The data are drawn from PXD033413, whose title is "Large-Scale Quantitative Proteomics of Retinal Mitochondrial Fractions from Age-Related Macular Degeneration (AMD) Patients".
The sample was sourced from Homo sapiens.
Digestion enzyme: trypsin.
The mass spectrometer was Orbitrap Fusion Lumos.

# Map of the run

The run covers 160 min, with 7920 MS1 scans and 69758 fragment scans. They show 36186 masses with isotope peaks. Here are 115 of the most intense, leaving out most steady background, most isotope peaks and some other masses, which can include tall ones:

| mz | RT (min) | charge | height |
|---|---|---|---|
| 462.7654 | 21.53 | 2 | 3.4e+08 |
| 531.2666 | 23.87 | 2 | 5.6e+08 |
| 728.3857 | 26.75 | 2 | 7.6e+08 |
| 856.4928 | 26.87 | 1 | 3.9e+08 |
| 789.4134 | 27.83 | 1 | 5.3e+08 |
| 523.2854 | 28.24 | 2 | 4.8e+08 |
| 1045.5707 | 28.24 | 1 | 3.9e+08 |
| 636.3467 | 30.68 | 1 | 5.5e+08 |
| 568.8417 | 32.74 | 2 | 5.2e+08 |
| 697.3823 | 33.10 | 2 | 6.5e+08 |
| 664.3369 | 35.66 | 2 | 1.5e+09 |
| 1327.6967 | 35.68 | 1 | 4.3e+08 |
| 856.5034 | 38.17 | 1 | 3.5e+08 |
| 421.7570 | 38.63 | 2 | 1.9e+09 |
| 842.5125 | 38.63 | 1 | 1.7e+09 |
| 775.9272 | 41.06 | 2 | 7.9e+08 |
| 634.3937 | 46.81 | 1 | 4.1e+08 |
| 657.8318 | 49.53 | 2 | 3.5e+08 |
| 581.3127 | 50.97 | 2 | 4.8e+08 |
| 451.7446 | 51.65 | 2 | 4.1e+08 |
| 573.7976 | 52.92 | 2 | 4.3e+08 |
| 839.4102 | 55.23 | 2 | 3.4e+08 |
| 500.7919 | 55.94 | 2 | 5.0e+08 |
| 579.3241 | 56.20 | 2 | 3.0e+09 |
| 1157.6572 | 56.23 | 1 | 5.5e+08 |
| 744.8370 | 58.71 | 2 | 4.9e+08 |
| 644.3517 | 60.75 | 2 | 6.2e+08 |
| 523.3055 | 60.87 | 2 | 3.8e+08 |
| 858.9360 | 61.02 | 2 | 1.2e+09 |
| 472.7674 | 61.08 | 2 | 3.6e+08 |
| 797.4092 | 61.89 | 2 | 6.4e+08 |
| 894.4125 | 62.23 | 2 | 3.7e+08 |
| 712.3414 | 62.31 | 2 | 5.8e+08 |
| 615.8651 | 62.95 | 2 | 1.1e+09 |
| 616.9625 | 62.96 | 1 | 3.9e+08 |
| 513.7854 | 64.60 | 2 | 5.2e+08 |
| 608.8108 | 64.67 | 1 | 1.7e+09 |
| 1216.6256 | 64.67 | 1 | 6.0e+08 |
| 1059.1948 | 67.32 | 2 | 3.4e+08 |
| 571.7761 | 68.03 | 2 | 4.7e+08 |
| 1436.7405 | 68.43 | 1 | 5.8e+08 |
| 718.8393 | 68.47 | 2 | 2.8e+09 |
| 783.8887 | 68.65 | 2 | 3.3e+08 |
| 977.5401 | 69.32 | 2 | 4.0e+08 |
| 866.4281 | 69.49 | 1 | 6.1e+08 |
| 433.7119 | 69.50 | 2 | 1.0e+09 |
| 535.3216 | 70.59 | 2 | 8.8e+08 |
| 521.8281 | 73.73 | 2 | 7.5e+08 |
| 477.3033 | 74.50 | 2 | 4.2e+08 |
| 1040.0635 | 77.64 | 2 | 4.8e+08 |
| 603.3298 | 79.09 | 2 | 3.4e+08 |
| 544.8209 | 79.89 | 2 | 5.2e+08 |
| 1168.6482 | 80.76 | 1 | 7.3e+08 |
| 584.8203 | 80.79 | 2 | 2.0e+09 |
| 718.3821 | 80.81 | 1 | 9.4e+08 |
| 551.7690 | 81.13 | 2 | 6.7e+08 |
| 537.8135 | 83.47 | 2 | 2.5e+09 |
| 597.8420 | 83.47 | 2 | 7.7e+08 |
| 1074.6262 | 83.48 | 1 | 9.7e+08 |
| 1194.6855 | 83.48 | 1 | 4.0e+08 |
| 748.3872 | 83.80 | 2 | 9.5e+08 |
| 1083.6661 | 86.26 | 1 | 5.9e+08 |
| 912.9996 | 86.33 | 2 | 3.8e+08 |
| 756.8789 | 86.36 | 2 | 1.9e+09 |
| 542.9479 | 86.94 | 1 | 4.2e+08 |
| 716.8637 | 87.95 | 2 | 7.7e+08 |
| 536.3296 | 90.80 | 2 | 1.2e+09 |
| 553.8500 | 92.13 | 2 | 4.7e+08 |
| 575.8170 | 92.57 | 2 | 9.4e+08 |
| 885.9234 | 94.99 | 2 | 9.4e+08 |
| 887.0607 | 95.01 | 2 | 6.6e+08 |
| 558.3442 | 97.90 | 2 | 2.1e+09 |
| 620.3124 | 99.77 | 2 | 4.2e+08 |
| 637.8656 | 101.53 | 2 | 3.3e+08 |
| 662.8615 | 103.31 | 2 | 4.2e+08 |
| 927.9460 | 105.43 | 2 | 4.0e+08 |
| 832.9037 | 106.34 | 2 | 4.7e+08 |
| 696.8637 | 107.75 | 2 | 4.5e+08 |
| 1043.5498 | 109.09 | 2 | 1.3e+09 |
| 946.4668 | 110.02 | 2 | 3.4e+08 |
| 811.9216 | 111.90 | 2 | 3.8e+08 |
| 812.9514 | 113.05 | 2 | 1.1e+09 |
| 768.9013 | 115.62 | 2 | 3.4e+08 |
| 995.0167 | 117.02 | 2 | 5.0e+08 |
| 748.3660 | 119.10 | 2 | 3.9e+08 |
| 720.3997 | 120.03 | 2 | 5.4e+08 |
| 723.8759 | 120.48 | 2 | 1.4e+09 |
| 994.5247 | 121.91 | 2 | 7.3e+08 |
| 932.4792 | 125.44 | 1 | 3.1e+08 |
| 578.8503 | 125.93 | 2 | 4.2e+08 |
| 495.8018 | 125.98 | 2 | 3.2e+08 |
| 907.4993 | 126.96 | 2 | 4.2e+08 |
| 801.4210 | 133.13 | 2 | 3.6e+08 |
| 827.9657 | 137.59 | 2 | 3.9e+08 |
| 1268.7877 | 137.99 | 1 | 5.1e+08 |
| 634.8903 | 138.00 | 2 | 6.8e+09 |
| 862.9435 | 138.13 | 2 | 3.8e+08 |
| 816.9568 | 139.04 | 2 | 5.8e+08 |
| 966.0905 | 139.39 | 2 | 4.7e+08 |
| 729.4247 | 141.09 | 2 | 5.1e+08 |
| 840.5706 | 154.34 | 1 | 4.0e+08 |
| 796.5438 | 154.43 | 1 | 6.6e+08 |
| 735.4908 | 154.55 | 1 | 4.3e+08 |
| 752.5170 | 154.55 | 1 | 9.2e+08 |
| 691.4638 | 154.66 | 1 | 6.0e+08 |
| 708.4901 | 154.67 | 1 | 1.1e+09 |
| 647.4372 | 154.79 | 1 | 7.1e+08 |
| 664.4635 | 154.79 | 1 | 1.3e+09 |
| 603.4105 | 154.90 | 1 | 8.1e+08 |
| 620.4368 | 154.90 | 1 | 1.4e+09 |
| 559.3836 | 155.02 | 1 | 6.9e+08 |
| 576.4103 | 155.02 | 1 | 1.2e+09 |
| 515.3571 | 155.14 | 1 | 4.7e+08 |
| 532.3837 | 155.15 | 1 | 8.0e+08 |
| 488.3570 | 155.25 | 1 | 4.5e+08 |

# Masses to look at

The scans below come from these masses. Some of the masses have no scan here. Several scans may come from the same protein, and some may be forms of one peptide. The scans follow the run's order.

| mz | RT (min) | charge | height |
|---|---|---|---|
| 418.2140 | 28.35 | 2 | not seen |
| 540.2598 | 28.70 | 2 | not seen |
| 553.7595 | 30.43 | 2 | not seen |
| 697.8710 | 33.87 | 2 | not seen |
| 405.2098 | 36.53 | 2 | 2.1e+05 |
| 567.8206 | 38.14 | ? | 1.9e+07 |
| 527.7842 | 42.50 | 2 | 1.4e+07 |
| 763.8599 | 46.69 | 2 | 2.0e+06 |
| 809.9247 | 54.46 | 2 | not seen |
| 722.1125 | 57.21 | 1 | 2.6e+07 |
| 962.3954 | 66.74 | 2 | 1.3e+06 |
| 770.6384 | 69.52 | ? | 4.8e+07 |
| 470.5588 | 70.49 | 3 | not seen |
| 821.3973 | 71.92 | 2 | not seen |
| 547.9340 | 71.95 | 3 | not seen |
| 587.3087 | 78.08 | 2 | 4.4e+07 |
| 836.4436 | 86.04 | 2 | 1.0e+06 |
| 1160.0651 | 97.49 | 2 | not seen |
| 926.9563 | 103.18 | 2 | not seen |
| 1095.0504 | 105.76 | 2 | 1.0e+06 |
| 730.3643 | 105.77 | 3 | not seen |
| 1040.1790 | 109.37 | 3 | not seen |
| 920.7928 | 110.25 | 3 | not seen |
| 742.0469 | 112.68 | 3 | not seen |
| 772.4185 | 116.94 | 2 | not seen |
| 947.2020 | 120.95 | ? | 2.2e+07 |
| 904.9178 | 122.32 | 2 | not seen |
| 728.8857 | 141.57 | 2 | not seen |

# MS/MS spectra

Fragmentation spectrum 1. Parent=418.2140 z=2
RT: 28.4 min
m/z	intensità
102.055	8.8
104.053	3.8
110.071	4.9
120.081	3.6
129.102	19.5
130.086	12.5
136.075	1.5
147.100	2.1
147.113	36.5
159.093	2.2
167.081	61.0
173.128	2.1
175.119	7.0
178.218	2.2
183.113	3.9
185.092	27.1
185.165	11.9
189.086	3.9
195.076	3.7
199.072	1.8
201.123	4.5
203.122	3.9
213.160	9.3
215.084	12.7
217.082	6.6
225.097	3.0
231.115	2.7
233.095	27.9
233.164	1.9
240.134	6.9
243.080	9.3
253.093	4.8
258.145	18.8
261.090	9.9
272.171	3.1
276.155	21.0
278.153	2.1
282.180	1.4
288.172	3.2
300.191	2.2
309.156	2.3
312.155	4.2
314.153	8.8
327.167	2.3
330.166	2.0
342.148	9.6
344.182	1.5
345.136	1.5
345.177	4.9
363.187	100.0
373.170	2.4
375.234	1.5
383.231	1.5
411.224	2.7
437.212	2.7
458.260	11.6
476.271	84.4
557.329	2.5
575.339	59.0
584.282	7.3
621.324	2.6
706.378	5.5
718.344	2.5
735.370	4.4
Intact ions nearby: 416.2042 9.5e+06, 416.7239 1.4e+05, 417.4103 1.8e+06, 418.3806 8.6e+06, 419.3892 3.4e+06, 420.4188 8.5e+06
Ranked matches: {"EMVLSEK": "almost certain, 99%"}
Annotation: 363.187 y_3, 476.271 y_4, 575.339 y_5, 147.113 y_1, 233.095 a_2, 276.155 y_2, 129.102 y_1-H2O, 258.145 y_2-H2O, 130.086 y_1-NH3, 185.165 internal VL-CO, 458.260 y_4-H2O, 261.090 b_2, 342.148 b_3-H2O, 213.160 internal VL, 243.080 b_2-H2O, 102.055 a_1, 217.082 internal SE, 706.378 y_6, 345.177 y_3-H2O, 201.123 internal LS, 312.155 internal LSE-H2O, 183.113 internal LS-H2O, 203.122 internal MV-CO, 189.086 internal SE-CO, 104.053 M immonium, 288.172 y_5++, 231.115 internal MV, 557.329 y_5-H2O, 300.191 internal VLS, 173.128 internal LS-CO, 330.166 internal LSE, 199.072 internal SE-H2O, 282.180 internal VLS-H2O

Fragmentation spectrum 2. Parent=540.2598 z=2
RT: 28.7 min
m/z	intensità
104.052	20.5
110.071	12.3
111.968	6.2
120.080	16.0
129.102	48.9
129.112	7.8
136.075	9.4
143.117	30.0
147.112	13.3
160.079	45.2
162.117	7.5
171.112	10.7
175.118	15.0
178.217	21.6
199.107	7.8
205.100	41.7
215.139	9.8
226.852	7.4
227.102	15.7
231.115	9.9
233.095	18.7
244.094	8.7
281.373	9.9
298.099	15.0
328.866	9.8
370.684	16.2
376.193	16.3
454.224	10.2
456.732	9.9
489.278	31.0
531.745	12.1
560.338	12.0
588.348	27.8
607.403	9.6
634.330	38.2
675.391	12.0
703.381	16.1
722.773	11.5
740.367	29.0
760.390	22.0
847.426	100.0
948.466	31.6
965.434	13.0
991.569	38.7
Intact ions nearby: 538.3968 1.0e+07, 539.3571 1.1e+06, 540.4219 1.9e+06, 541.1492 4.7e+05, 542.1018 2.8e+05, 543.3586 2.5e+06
Ranked matches: {"MTSGDVLSNR": "almost certain, 99%"}
Annotation: 847.426 y_8, 205.100 a_2, 948.466 y_9, 489.278 y_4, 588.348 y_5, 760.390 y_7, 104.052 M immonium, 233.095 b_2, 376.193 y_3, 703.381 y_6, 175.118 y_1, 531.745 precursor-NH3++, 129.112 R immonium

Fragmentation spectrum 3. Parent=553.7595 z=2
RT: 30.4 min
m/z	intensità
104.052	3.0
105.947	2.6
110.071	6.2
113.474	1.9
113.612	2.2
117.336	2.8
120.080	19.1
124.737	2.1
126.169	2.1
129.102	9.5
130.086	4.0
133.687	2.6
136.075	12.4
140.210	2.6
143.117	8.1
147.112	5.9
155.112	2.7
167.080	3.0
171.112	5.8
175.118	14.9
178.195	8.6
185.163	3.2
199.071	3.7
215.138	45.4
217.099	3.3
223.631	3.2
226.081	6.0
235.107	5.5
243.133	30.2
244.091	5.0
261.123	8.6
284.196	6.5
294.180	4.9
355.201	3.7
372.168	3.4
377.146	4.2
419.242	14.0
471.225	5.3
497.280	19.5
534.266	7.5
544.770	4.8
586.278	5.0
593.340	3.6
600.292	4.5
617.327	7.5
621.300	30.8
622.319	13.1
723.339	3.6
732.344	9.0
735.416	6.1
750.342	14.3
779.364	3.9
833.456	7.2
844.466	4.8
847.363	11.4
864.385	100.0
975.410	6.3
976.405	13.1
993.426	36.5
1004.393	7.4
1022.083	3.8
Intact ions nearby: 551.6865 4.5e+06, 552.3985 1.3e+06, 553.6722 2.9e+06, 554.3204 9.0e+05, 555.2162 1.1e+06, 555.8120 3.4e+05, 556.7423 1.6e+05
Ranked matches: {"IENESDMIR": "almost certain, 99%"}
Annotation: 864.385 y_7, 215.138 a_2, 993.426 y_8, 621.300 y_5, 243.133 b_2, 175.118 y_1, 750.342 y_6, 419.242 y_3, 976.405 y_8-NH3, 847.363 y_7-NH3, 534.266 y_4, 975.410 y_8-H2O, 226.081 internal EN-H2O, 244.091 internal EN, 104.052 M immonium

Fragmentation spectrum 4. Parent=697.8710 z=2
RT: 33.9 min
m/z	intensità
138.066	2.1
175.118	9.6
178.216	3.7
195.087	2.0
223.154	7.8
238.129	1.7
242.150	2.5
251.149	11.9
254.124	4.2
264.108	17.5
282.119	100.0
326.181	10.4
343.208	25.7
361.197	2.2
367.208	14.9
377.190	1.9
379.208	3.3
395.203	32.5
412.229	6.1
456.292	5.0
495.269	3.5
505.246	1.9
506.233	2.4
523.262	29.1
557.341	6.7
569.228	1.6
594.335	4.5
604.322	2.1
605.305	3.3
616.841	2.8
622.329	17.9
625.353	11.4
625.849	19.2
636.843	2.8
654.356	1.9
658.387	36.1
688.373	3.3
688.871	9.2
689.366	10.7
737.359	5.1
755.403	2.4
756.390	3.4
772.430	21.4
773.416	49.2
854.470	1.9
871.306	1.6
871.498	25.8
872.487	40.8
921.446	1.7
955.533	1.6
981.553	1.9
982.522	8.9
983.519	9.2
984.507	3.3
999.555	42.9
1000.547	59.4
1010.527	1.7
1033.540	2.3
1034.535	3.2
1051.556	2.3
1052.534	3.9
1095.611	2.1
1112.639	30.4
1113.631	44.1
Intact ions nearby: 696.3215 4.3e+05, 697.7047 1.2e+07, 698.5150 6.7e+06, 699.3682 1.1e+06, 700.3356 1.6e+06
Ranked matches: {"SGHLQVN[Deamidated]TTLPAR": "almost certain, 99%"}
Annotation: 282.119 b_3, 1000.547 y_9, 773.416 y_7, 1113.631 y_10, 872.487 y_8, 658.387 y_6, 395.203 b_4, 523.262 b_5, 343.208 y_3, 625.849 y_11++, 622.329 b_6, 264.108 b_3-H2O, 367.208 a_4, 251.149 internal HL, 689.366 precursor-NH3++, 326.181 y_3-NH3, 175.118 y_1, 983.519 y_9-NH3, 688.871 precursor-H2O++, 982.522 y_9-H2O, 223.154 internal HL-CO, 557.341 y_5, 737.359 b_7, 456.292 y_4, 594.335 a_6, 254.124 a_3, 1052.534 b_10, 495.269 a_5, 756.390 y_7-NH3, 379.208 internal HLQ, 605.305 b_6-NH3, 1034.535 b_10-H2O, 616.841 y_11-H2O++, 242.150 internal LQ, 755.403 y_7-H2O, 506.233 b_5-NH3, 604.322 b_6-H2O, 1095.611 y_10-H2O, 195.087 internal GH, 505.246 b_5-H2O, 377.190 b_4-H2O, 854.470 y_8-H2O, 654.356 y_12++, 921.446 b_9-H2O

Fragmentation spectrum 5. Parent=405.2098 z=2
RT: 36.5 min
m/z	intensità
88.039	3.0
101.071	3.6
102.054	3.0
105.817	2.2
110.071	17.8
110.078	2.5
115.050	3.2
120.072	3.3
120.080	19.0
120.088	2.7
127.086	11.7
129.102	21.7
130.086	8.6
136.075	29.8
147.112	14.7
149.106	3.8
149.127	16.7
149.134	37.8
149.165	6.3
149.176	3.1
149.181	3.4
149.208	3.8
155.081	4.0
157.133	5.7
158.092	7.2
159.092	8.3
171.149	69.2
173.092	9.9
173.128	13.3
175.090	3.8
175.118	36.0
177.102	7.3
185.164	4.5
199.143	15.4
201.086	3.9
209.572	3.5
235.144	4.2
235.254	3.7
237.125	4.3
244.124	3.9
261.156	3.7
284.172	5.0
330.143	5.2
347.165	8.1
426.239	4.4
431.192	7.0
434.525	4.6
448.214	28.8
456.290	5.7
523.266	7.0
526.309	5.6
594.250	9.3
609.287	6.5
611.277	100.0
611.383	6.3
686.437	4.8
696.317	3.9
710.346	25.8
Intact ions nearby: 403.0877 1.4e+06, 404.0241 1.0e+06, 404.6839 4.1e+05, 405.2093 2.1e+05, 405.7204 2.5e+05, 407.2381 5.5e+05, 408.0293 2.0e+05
Ranked matches: {"VVYTGDR": "almost certain, 99%"}
Annotation: 611.277 y_5, 171.149 a_2, 175.118 y_1, 136.075 Y immonium, 448.214 y_4, 710.346 y_6, 199.143 b_2, 594.250 y_5-NH3, 347.165 y_3, 158.092 y_1-NH3, 431.192 y_4-NH3, 330.143 y_3-NH3, 88.039 D immonium

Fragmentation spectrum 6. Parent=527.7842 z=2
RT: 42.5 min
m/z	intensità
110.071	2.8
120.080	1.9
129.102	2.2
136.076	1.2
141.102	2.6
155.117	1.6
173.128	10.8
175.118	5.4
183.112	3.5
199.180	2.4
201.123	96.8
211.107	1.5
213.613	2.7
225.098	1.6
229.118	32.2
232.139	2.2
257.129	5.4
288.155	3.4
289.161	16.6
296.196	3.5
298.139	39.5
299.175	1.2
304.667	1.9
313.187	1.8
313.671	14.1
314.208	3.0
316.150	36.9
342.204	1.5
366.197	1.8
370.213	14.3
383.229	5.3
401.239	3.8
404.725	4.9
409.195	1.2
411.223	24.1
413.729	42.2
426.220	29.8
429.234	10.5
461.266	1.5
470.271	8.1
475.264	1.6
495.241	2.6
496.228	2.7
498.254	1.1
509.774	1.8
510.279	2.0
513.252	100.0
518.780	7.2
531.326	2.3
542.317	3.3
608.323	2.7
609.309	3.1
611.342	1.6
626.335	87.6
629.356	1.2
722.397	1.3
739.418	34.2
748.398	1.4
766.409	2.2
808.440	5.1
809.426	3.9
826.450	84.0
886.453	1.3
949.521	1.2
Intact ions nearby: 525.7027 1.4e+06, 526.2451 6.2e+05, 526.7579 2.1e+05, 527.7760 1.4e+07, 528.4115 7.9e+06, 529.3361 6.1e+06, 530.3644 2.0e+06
Ranked matches: {"DLSLLSHGGR": "almost certain, 99%"}
Annotation: 513.252 y_5, 201.123 a_2, 626.335 y_6, 826.450 y_8, 413.729 y_8++, 298.139 b_3-H2O, 316.150 b_3, 739.418 y_7, 229.118 b_2, 426.220 y_4, 411.223 b_4-H2O, 289.161 y_3, 370.213 y_7++, 313.671 y_6++, 429.234 b_4, 470.271 y_9++, 518.780 precursor-H2O++, 257.129 y_5++, 175.118 y_1, 808.440 y_8-H2O, 404.725 y_8-H2O++, 809.426 y_8-NH3, 401.239 a_4, 296.196 internal LSL-H2O, 288.155 a_3, 542.317 b_5, 609.309 y_6-NH3, 314.208 internal LSL, 110.071 H immonium, 496.228 y_5-NH3, 608.323 y_6-H2O, 495.241 y_5-H2O, 766.409 b_7, 232.139 y_2, 304.667 y_6-H2O++, 225.098 internal SH, 611.342 b_6-H2O, 461.266 y_9-H2O++, 211.107 b_2-H2O, 748.398 b_7-H2O, 722.397 y_7-NH3, 629.356 b_6, 409.195 y_4-NH3

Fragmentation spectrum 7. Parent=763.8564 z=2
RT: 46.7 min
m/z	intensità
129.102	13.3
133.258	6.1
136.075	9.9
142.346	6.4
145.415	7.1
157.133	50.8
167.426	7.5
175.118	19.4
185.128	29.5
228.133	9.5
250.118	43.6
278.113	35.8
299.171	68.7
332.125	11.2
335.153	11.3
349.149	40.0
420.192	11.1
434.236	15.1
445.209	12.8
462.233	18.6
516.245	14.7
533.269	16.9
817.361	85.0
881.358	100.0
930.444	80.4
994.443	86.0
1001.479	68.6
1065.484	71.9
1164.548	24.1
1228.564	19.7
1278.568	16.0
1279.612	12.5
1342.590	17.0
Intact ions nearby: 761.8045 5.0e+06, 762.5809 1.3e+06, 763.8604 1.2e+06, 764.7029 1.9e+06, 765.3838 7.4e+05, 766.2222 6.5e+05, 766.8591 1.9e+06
Ranked matches: {"AINYALGNEM[Oxidation]VC[Carbamidomethyl]R": "almost certain, 99%"}
Annotation: 881.358 y_7, 994.443 y_8, 817.361 y_7-CH4SO, 930.444 y_8-CH4SO, 1065.484 y_9, 299.171 b_3, 1001.479 y_9-CH4SO, 157.133 a_2, 250.118 internal NY-CO, 349.149 internal NYA, 278.113 internal NY, 185.128 b_2, 1164.548 y_10-CH4SO, 175.118 y_1, 462.233 b_4, 1342.590 y_11, 533.269 b_5, 434.236 a_4, 516.245 b_5-NH3, 445.209 b_4-NH3, 335.153 y_2, 136.075 Y immonium, 228.133 internal IN

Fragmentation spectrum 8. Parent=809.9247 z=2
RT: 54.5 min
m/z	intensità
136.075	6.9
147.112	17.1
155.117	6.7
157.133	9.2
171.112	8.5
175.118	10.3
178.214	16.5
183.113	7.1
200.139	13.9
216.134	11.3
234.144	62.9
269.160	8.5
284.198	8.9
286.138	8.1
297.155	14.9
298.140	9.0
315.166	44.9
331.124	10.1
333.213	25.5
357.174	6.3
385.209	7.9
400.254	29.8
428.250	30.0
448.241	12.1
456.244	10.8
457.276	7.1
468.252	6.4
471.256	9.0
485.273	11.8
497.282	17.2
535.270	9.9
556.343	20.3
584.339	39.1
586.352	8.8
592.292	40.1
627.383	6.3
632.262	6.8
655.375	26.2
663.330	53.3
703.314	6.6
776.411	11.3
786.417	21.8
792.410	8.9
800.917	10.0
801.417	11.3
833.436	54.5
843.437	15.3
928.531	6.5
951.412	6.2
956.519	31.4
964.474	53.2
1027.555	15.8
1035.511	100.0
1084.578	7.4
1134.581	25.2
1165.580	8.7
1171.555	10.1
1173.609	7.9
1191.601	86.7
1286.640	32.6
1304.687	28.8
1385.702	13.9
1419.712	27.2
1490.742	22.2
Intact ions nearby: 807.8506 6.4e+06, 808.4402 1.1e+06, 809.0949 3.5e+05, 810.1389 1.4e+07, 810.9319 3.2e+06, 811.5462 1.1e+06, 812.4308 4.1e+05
Ranked matches: {"KADIGVAMGIAGSDVSK": "almost certain, 99%"}
Annotation: 1035.511 y_11, 1191.601 y_13, 234.144 y_2, 833.436 y_9, 663.330 y_7, 964.474 y_10, 315.166 b_3, 592.292 y_6, 584.339 b_6, 1286.640 b_14, 956.519 b_10, 428.250 b_4, 400.254 a_4, 1304.687 y_14, 1419.712 y_15, 655.375 b_7, 333.213 y_3, 1134.581 y_12, 1490.742 y_16, 786.417 b_8, 556.343 a_6, 147.112 y_1, 1027.555 b_11, 843.437 b_9, 297.155 b_3-H2O, 1385.702 b_15, 200.139 b_2, 448.241 y_4, 485.273 b_5, 801.417 precursor-NH3++, 776.411 y_8, 216.134 y_2-H2O, 331.124 internal AGSD, 800.917 precursor-H2O++, 535.270 y_5, 298.140 b_3-NH3, 171.112 internal IG, 286.138 internal DIG, 385.209 internal DIGV, 1084.578 b_12, 457.276 a_5, 183.113 b_2-NH3, 928.531 a_10, 357.174 internal ADIG, 627.383 a_7

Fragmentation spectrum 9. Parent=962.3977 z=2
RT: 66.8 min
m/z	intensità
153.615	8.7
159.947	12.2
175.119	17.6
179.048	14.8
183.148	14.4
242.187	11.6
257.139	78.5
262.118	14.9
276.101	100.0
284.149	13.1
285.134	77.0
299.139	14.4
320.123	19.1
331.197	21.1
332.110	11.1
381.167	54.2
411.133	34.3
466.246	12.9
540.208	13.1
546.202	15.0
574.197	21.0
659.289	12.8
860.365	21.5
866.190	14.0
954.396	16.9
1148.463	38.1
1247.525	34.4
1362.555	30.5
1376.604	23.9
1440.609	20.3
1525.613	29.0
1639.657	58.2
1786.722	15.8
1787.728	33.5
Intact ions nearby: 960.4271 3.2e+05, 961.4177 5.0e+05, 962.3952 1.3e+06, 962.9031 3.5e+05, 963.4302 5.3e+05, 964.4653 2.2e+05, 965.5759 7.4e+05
Ranked matches: {"HFNYDVC[Carbamidomethyl]QSC[Carbamidomethyl]FFSGR": "almost certain, 99%"}
Annotation: 257.139 a_2, 285.134 b_2, 1639.657 y_13, 381.167 b_3-H2O, 1148.463 y_9, 1247.525 y_10, 1787.728 y_14 isotope, 1362.555 y_11, 1525.613 y_12, 860.365 y_7, 175.119 y_1, 1786.722 y_14, 262.118 internal FN, 540.208 internal FNYD, 466.246 y_4

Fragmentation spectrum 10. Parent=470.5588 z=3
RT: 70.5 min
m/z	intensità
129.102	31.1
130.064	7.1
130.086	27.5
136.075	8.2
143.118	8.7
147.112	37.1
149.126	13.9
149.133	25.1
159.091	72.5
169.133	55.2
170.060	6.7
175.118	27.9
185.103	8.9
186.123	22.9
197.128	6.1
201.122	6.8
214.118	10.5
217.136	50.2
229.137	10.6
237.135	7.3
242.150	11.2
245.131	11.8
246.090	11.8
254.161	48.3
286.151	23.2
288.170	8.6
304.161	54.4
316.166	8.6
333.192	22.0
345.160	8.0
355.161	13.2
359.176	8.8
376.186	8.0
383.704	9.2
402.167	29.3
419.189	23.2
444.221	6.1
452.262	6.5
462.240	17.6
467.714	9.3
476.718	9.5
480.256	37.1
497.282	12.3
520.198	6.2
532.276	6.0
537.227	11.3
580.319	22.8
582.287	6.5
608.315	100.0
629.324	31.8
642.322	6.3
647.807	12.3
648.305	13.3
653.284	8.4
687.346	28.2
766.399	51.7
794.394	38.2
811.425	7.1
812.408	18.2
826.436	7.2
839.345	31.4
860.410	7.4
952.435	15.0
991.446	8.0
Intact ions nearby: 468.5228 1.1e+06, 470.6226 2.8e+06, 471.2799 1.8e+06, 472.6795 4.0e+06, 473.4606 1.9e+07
Ranked matches: none found

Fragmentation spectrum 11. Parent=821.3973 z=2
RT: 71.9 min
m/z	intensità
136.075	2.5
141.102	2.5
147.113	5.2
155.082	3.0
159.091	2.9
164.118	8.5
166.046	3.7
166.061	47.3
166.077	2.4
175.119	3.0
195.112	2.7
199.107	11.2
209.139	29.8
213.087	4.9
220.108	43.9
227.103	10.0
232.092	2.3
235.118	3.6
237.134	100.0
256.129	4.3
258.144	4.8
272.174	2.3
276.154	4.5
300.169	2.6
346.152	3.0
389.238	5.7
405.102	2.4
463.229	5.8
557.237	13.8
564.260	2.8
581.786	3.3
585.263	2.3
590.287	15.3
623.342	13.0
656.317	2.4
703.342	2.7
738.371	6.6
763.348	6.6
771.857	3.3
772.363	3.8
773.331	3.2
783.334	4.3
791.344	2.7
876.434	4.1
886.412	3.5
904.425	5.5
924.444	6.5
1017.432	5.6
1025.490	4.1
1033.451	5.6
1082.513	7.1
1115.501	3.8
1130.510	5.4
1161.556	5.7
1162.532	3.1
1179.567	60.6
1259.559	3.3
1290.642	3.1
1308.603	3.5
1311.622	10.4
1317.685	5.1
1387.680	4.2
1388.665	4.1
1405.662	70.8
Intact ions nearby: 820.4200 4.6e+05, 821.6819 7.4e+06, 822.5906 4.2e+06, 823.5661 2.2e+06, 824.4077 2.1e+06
Ranked matches: {"VHPEPGTWDSFLEK": "almost certain, 99%"}
Annotation: 237.134 b_2, 1405.662 y_12, 1179.567 y_10, 209.139 a_2, 590.287 y_10++, 557.237 internal PGTWD, 623.342 y_5, 199.107 internal PE-CO, 227.103 internal PE, 1082.513 y_9, 738.371 y_6, 763.348 y_13-NH3++, 924.444 y_7, 463.229 b_4, 389.238 y_3, 1161.556 y_10-H2O, 904.425 b_8, 147.113 y_1, 258.144 y_2-H2O, 276.154 y_2, 256.129 internal PGT, 1025.490 y_8, 876.434 a_8, 772.363 y_13++ isotope, 235.118 internal HP, 886.412 b_8-H2O, 1308.603 y_11, 771.857 y_13++, 1162.532 y_10-NH3, 155.082 internal PG, 159.091 W immonium

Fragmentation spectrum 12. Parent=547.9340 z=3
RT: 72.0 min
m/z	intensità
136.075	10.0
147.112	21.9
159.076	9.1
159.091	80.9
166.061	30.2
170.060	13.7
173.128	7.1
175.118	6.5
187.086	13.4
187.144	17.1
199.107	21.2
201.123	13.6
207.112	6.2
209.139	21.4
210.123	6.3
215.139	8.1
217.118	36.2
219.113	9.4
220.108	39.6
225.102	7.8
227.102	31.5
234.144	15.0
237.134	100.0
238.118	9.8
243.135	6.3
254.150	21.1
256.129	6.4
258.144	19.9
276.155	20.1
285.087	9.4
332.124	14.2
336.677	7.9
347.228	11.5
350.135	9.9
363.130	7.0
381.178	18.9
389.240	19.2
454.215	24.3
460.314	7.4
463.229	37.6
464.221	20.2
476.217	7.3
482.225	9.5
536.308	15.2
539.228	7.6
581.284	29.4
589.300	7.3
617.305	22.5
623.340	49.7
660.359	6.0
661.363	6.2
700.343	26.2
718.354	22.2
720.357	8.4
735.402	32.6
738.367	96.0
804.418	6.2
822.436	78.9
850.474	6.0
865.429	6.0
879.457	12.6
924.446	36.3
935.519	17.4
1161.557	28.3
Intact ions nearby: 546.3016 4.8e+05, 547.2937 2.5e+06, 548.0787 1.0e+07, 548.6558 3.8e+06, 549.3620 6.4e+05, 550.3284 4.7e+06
Same neutral mass as scan 11, in a different charge state and at about the same time. Recurring here: scan 11's b_2, b_4, y_1, y_2, y_3, y_5, y_6 and y_7.
Ranked matches: {"VHPEPGTWDSFLEK": "almost certain, 99%"}
Annotation: 237.134 b_2, 738.367 y_6, 159.091 W immonium, 623.340 y_5, 463.229 b_4, 924.446 y_7, 227.102 internal PE, 581.284 y_10-H2O++, 1161.557 y_10-H2O, 700.343 b_7-H2O, 454.215 y_7-NH3++, 617.305 b_6, 718.354 b_7, 147.112 y_1, 209.139 a_2, 199.107 internal PE-CO, 276.155 y_2, 258.144 y_2-H2O, 389.240 y_3, 381.178 internal PEPG, 536.308 y_4, 332.124 internal DSF-H2O, 350.135 internal DSF, 238.118 internal PGT-H2O, 482.225 internal PEPGT, 159.076 internal GT, 720.357 y_6-H2O, 215.139 internal LE-CO, 256.129 internal PGT, 243.135 internal LE

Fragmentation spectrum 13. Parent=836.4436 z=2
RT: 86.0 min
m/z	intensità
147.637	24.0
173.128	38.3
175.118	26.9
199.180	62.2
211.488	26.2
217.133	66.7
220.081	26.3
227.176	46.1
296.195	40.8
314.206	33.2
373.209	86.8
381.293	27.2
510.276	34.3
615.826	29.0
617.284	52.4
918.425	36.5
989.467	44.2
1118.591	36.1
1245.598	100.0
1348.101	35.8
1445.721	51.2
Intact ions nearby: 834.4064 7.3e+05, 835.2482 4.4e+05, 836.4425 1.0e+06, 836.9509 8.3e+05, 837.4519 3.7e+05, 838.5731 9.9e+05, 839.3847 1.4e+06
Ranked matches: {"LLSLGAQANFFHPEK": "highly likely, 90%"}
Annotation: 1245.598 y_11, 373.209 y_3, 199.180 a_2, 1445.721 y_13, 227.176 b_2, 989.467 y_8, 296.195 b_3-H2O, 510.276 y_4, 314.206 b_3

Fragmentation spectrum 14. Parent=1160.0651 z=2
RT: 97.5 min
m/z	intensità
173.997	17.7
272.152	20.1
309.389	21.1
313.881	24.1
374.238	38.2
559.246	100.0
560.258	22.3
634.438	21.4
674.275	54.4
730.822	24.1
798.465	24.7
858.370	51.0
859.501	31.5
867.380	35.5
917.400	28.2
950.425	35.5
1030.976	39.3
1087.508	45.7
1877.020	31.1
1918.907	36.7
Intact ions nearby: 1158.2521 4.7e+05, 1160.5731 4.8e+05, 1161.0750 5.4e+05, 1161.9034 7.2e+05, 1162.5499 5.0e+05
Ranked matches: {"TREGN[Deamidated]DLYHEMIESGVINLK": "highly likely, 90%"}
Annotation: 559.246 b_5, 674.275 b_6, 858.370 b_15-H2O++, 374.238 y_3, 867.380 b_15++, 950.425 b_8, 859.501 y_8, 730.822 b_12++

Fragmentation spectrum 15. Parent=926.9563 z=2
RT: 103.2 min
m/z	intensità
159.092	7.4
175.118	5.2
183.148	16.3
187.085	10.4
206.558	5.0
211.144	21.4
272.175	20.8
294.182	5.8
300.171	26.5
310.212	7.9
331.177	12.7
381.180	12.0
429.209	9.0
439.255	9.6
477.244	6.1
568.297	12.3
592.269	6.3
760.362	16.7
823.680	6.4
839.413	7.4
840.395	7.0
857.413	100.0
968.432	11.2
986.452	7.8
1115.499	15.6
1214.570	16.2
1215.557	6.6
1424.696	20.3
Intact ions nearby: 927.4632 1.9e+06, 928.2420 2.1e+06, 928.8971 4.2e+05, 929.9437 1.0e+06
Ranked matches: {"LWEPLVEEPPADQW[Oxidation]K": "more likely than not, 75%", "anything else": "less likely, 25%"}
Annotation: 857.413 y_7, 300.171 b_2, 211.144 internal PL, 272.175 a_2, 1424.696 y_12, 760.362 y_6, 183.148 internal PL-CO, 1214.570 y_10, 1115.499 y_9, 331.177 y_2-H2O, 568.297 internal PLVEE, 968.432 y_8-H2O, 439.255 internal EPLV, 429.209 b_3, 310.212 internal PLV, 986.452 y_8, 159.092 W immonium, 839.413 y_7-H2O, 840.395 y_7-NH3, 592.269 y_4, 477.244 y_3

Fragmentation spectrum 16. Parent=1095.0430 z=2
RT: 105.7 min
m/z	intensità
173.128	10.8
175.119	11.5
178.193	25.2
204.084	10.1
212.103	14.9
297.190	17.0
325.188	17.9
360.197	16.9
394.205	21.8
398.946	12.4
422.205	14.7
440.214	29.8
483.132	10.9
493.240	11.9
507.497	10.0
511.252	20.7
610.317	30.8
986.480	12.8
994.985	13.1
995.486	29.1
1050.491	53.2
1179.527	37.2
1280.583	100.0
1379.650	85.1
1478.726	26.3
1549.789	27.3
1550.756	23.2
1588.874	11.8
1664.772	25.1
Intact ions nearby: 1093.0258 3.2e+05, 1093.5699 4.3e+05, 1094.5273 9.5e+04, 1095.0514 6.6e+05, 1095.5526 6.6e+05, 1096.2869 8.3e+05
Ranked matches: {"SLPGGLDAVVTEGGENFSVGQR": "highly likely, 90%"}
Annotation: 1280.583 y_12, 1379.650 y_13, 1050.491 y_10, 1179.527 y_11, 440.214 internal PGGLD, 995.486 y_20++ isotope, 1478.726 y_14, 1664.772 y_16, 394.205 b_5-H2O, 511.252 internal PGGLDA, 325.188 internal LPGG, 360.197 y_3, 212.103 internal PGG, 994.985 y_20++, 986.480 y_20-NH3++, 175.119 y_1, 173.128 a_2

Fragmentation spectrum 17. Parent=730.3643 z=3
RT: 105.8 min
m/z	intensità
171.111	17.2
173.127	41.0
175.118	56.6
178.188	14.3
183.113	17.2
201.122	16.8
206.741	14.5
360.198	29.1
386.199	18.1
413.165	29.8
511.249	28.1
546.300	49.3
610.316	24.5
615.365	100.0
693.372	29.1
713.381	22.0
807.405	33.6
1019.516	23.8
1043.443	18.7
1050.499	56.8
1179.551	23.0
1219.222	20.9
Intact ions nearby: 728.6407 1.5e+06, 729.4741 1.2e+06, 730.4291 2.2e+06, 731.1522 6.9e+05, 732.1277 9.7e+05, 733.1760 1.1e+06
The same neutral mass as scan 16, at another charge and at about the same time. Shared peaks include that scan's y_1, y_3, y_10 and y_11.
Ranked matches: {"SLPGGLDAVVTEGGENFSVGQR": "highly likely, 90%"}
Annotation: 1050.499 y_10, 175.118 y_1, 546.300 y_5, 173.127 a_2, 807.405 y_7, 693.372 y_6, 360.198 y_3, 511.249 internal PGGLDA, 1179.551 y_11, 171.111 internal GL, 183.113 b_2-H2O, 201.122 b_2

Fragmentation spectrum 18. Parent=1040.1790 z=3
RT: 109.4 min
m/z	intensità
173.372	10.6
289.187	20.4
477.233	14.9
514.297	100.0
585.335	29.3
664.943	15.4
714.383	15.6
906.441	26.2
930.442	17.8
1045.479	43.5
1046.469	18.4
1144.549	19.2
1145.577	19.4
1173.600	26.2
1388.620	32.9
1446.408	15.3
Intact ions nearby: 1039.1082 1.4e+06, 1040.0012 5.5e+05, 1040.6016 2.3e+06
Ranked matches: {"N[Deamidated]SREYVRPGLPVTFIDEVDSEEAPQAAK": "highly likely, 90%"}
Annotation: 514.297 y_5, 1045.479 y_10, 1388.620 y_13, 585.335 y_6, 1173.600 b_10, 906.441 b_7, 289.187 y_3, 1144.549 y_11, 930.442 y_9, 714.383 y_7, 477.233 internal TFID

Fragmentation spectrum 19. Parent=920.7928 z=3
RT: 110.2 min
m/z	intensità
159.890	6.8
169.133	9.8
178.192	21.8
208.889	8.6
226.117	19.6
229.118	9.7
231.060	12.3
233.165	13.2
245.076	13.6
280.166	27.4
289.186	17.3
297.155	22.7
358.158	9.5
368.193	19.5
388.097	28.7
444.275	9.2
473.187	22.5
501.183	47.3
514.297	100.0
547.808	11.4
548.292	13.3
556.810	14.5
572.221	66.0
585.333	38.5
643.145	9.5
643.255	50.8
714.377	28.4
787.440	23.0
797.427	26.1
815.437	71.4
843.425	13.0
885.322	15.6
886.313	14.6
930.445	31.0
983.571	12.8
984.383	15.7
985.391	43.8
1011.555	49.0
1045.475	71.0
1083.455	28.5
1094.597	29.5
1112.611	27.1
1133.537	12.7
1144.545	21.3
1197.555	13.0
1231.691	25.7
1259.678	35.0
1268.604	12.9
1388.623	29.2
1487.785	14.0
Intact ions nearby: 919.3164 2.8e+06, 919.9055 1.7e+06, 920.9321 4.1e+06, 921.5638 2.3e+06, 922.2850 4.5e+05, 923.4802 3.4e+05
Against scan 18, the neutral mass is about 358.16 Da lighter. Shared peaks include scan 18's y_3, y_5, y_6, y_7, y_9, y_10, y_11 and y_13. Moved by the same mass: scan 18's b_10 to 815.437 (b_7 here).
Ranked matches: {"EYVRPGLPVTFIDEVDSEEAPQAAK": "almost certain, 99%"}
Annotation: 514.297 y_5, 815.437 b_7, 1045.475 y_10, 1011.555 b_9, 585.333 y_6, 1259.678 b_11, 930.445 y_9, 1094.597 b_10-H2O, 1388.623 y_13, 714.377 y_7, 1112.611 b_10, 797.427 b_7-H2O, 787.440 a_7, 297.155 internal APQ, 1144.545 y_11, 226.117 internal PQ, 368.193 internal APQA, 289.186 y_3, 556.810 b_10++, 1487.785 b_13, 245.076 internal DE, 843.425 y_8, 983.571 a_9, 547.808 b_10-H2O++, 229.118 internal ID, 358.158 internal IDE

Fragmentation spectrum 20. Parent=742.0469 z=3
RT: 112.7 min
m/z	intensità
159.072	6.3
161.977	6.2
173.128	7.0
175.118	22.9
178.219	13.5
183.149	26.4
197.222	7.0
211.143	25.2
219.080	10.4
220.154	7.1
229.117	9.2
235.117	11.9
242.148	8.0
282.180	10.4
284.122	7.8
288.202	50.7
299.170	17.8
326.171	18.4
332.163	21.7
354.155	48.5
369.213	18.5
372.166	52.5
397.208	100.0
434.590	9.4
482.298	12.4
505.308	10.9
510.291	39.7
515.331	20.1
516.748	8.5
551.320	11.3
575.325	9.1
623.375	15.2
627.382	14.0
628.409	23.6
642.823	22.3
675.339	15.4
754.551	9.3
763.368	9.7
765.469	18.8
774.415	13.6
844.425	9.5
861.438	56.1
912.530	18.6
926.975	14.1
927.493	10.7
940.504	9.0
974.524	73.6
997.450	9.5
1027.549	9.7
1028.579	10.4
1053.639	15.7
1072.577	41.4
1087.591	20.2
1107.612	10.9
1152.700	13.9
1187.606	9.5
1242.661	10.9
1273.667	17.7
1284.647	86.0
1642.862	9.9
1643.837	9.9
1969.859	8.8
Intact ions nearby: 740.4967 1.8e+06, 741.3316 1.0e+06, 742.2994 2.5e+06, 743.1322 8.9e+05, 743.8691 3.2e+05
Ranked matches: {"SFHPLASSLPC[Carbamidomethyl]DFHLLNLR": "almost certain, 99%"}
Annotation: 1284.647 y_10, 372.166 b_3, 288.202 y_2, 354.155 b_3-H2O, 628.409 y_5, 175.118 y_1, 642.823 y_10++, 515.331 y_4, 765.469 y_6, 912.530 y_7, 369.213 internal PLAS, 926.975 y_16++, 235.117 b_4++, 282.180 internal PLA, 1642.862 y_14, 1027.549 y_8, 1187.606 y_9, 940.504 b_9

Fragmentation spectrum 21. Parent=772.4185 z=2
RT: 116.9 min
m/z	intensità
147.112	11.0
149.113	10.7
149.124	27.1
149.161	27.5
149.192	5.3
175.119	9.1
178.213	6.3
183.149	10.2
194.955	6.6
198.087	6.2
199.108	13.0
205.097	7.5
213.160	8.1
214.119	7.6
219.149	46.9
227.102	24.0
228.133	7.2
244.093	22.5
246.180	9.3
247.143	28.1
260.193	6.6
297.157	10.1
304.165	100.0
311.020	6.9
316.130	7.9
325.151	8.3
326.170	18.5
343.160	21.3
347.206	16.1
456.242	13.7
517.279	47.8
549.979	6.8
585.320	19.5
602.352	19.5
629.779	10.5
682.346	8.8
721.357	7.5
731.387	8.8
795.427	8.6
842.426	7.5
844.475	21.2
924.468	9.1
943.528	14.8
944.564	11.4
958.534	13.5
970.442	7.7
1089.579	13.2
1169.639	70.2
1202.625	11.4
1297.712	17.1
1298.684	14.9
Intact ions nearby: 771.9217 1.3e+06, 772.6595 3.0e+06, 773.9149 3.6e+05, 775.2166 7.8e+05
Ranked matches: {"VFGAPEVLENLEVK": "almost certain, 99%"}
Annotation: 304.165 b_3, 1169.639 b_11, 219.149 a_2, 247.143 b_2, 227.102 internal PE, 244.093 internal EN, 844.475 y_7, 585.320 y_10++, 602.352 y_5, 326.170 internal PEV, 1297.712 y_12, 1298.684 b_12, 943.528 y_8, 456.242 internal VLEN, 199.108 internal PE-CO, 147.112 y_1, 246.180 y_2, 924.468 b_9-H2O, 682.346 b_7-H2O, 731.387 y_6, 795.427 b_8-H2O, 213.160 internal VL, 205.097 internal FG, 228.133 internal NL

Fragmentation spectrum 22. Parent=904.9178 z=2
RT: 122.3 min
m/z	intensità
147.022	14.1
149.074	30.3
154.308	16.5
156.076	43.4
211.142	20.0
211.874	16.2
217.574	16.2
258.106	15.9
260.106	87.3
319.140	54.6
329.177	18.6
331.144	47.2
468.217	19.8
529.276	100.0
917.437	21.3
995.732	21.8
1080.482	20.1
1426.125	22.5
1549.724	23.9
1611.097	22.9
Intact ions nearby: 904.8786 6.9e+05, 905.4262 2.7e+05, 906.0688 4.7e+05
Ranked matches: {"MQAADVLYDC[Carbamidomethyl]LPLYH": "highly likely, 90%"}
Annotation: 529.276 y_4, 260.106 b_2, 319.140 y_2, 331.144 b_3, 156.076 y_1, 1549.724 y_13, 1080.482 y_8, 211.142 internal LP, 258.106 internal AAD

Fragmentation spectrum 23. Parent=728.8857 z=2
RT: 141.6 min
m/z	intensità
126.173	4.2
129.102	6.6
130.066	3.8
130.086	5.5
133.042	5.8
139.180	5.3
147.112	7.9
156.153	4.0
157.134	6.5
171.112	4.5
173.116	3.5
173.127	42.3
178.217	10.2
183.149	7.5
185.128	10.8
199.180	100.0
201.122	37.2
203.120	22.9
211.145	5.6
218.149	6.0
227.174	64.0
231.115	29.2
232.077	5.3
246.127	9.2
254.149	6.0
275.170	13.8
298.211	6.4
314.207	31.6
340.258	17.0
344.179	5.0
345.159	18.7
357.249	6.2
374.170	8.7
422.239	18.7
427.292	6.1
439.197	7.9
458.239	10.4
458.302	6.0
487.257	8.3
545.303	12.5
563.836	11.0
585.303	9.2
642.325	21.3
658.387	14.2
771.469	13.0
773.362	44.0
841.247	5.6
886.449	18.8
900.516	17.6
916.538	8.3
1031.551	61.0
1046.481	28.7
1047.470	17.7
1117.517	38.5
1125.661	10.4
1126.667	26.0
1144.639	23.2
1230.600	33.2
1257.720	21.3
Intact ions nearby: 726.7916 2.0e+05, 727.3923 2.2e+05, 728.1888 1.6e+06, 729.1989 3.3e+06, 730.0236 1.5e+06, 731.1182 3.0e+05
Ranked matches: {"LILAC[Carbamidomethyl]IMGYFAGK": "almost certain, 99%"}
Annotation: 199.180 a_2, 227.174 b_2, 773.362 y_7, 1117.517 y_10, 1230.600 y_11, 1046.481 y_9, 642.325 y_6, 886.449 y_8, 422.239 y_4, 345.159 internal LAC[Carbamidomethyl], 340.258 b_3, 275.170 y_3, 185.128 internal LA, 585.303 y_5, 147.112 y_1, 439.197 internal GYFA, 129.102 y_1-H2O, 157.134 internal LA-CO, 298.211 internal ILA, 133.042 C(cam) immonium, 130.086 y_1-NH3, 232.077 internal AC[Carbamidomethyl]
Looks chimeric with: TVLIMELINNVAK, 2+, precursor 729.42. Ions: 201.122 b_2, 218.149 y_2, 314.207 b_3, 427.292 b_4, 545.303 y_5, 658.387 y_6, 771.469 y_7, 900.516 y_8, 1031.551 y_9, 1144.639 y_10, 1257.720 y_11

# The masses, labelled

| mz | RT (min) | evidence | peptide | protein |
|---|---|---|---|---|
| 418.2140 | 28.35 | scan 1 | EMVLSEK | MAGT1 (or a close relative) |
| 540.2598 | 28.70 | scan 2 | MTSGDVLSNR | BPNT2 |
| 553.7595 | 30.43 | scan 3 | IENESDMIR | STXBP3 |
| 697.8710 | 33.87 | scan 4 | SGHLQVN[Deamidated]TTLPAR | RGR |
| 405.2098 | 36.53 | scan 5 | VVYTGDR | ATP1A1 |
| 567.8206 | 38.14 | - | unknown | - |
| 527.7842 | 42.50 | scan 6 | DLSLLSHGGR | CRYZ |
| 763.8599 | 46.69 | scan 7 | AINYALGNEM[Oxidation]VC[Carbamidomethyl]R | RGR |
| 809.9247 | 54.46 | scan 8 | KADIGVAMGIAGSDVSK | ATP1A1 (or a close relative) |
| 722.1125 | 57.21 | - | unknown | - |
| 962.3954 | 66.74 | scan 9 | HFNYDVC[Carbamidomethyl]QSC[Carbamidomethyl]FFSGR | UTRN |
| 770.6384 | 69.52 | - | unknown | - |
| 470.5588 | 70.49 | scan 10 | unknown | - |
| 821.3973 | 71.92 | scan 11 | VHPEPGTWDSFLEK | SULT1A1 |
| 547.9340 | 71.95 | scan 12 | VHPEPGTWDSFLEK | SULT1A1 |
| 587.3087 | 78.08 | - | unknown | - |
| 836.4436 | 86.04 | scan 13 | LLSLGAQANFFHPEK | GIT1 (or a close relative) |
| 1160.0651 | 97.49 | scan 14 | TREGN[Deamidated]DLYHEMIESGVINLK | ATP5F1B |
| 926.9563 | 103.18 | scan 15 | LWEPLVEEPPADQW[Oxidation]K (uncertain) | NDUFA5, if the peptide is right |
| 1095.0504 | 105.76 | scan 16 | SLPGGLDAVVTEGGENFSVGQR | ABCC9 |
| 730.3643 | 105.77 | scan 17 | SLPGGLDAVVTEGGENFSVGQR | ABCC9 |
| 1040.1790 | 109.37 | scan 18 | N[Deamidated]SREYVRPGLPVTFIDEVDSEEAPQAAK | TPRN |
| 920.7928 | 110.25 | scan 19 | EYVRPGLPVTFIDEVDSEEAPQAAK | TPRN |
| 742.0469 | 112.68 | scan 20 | SFHPLASSLPC[Carbamidomethyl]DFHLLNLR | MAN2A2 |
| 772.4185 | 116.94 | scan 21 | VFGAPEVLENLEVK | NUP210 |
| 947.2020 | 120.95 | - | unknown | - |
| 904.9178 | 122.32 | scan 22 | MQAADVLYDC[Carbamidomethyl]LPLYH | SLC27A1 |
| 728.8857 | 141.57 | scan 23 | LILAC[Carbamidomethyl]IMGYFAGK | OCIAD1 |

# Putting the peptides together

- Scans 4 and 7: 2 peptides of RPE-retinal G protein-coupled receptor (RGR, P47804). These scans cover residues 206-218 and 262-274 of its 291 residues.
- Scans 5 and 8: 2 peptides of Sodium/potassium-transporting ATPase subunit alpha-1 (ATP1A1, P05023). These scans cover residues 258-264 and 727-743 of its 1023 residues. 1 of the peptides could also come from a close relative.
- Scans 18 and 19: 2 peptides of Taperin (TPRN, Q4KMQ1). These scans cover residues 444-471 of its 711 residues.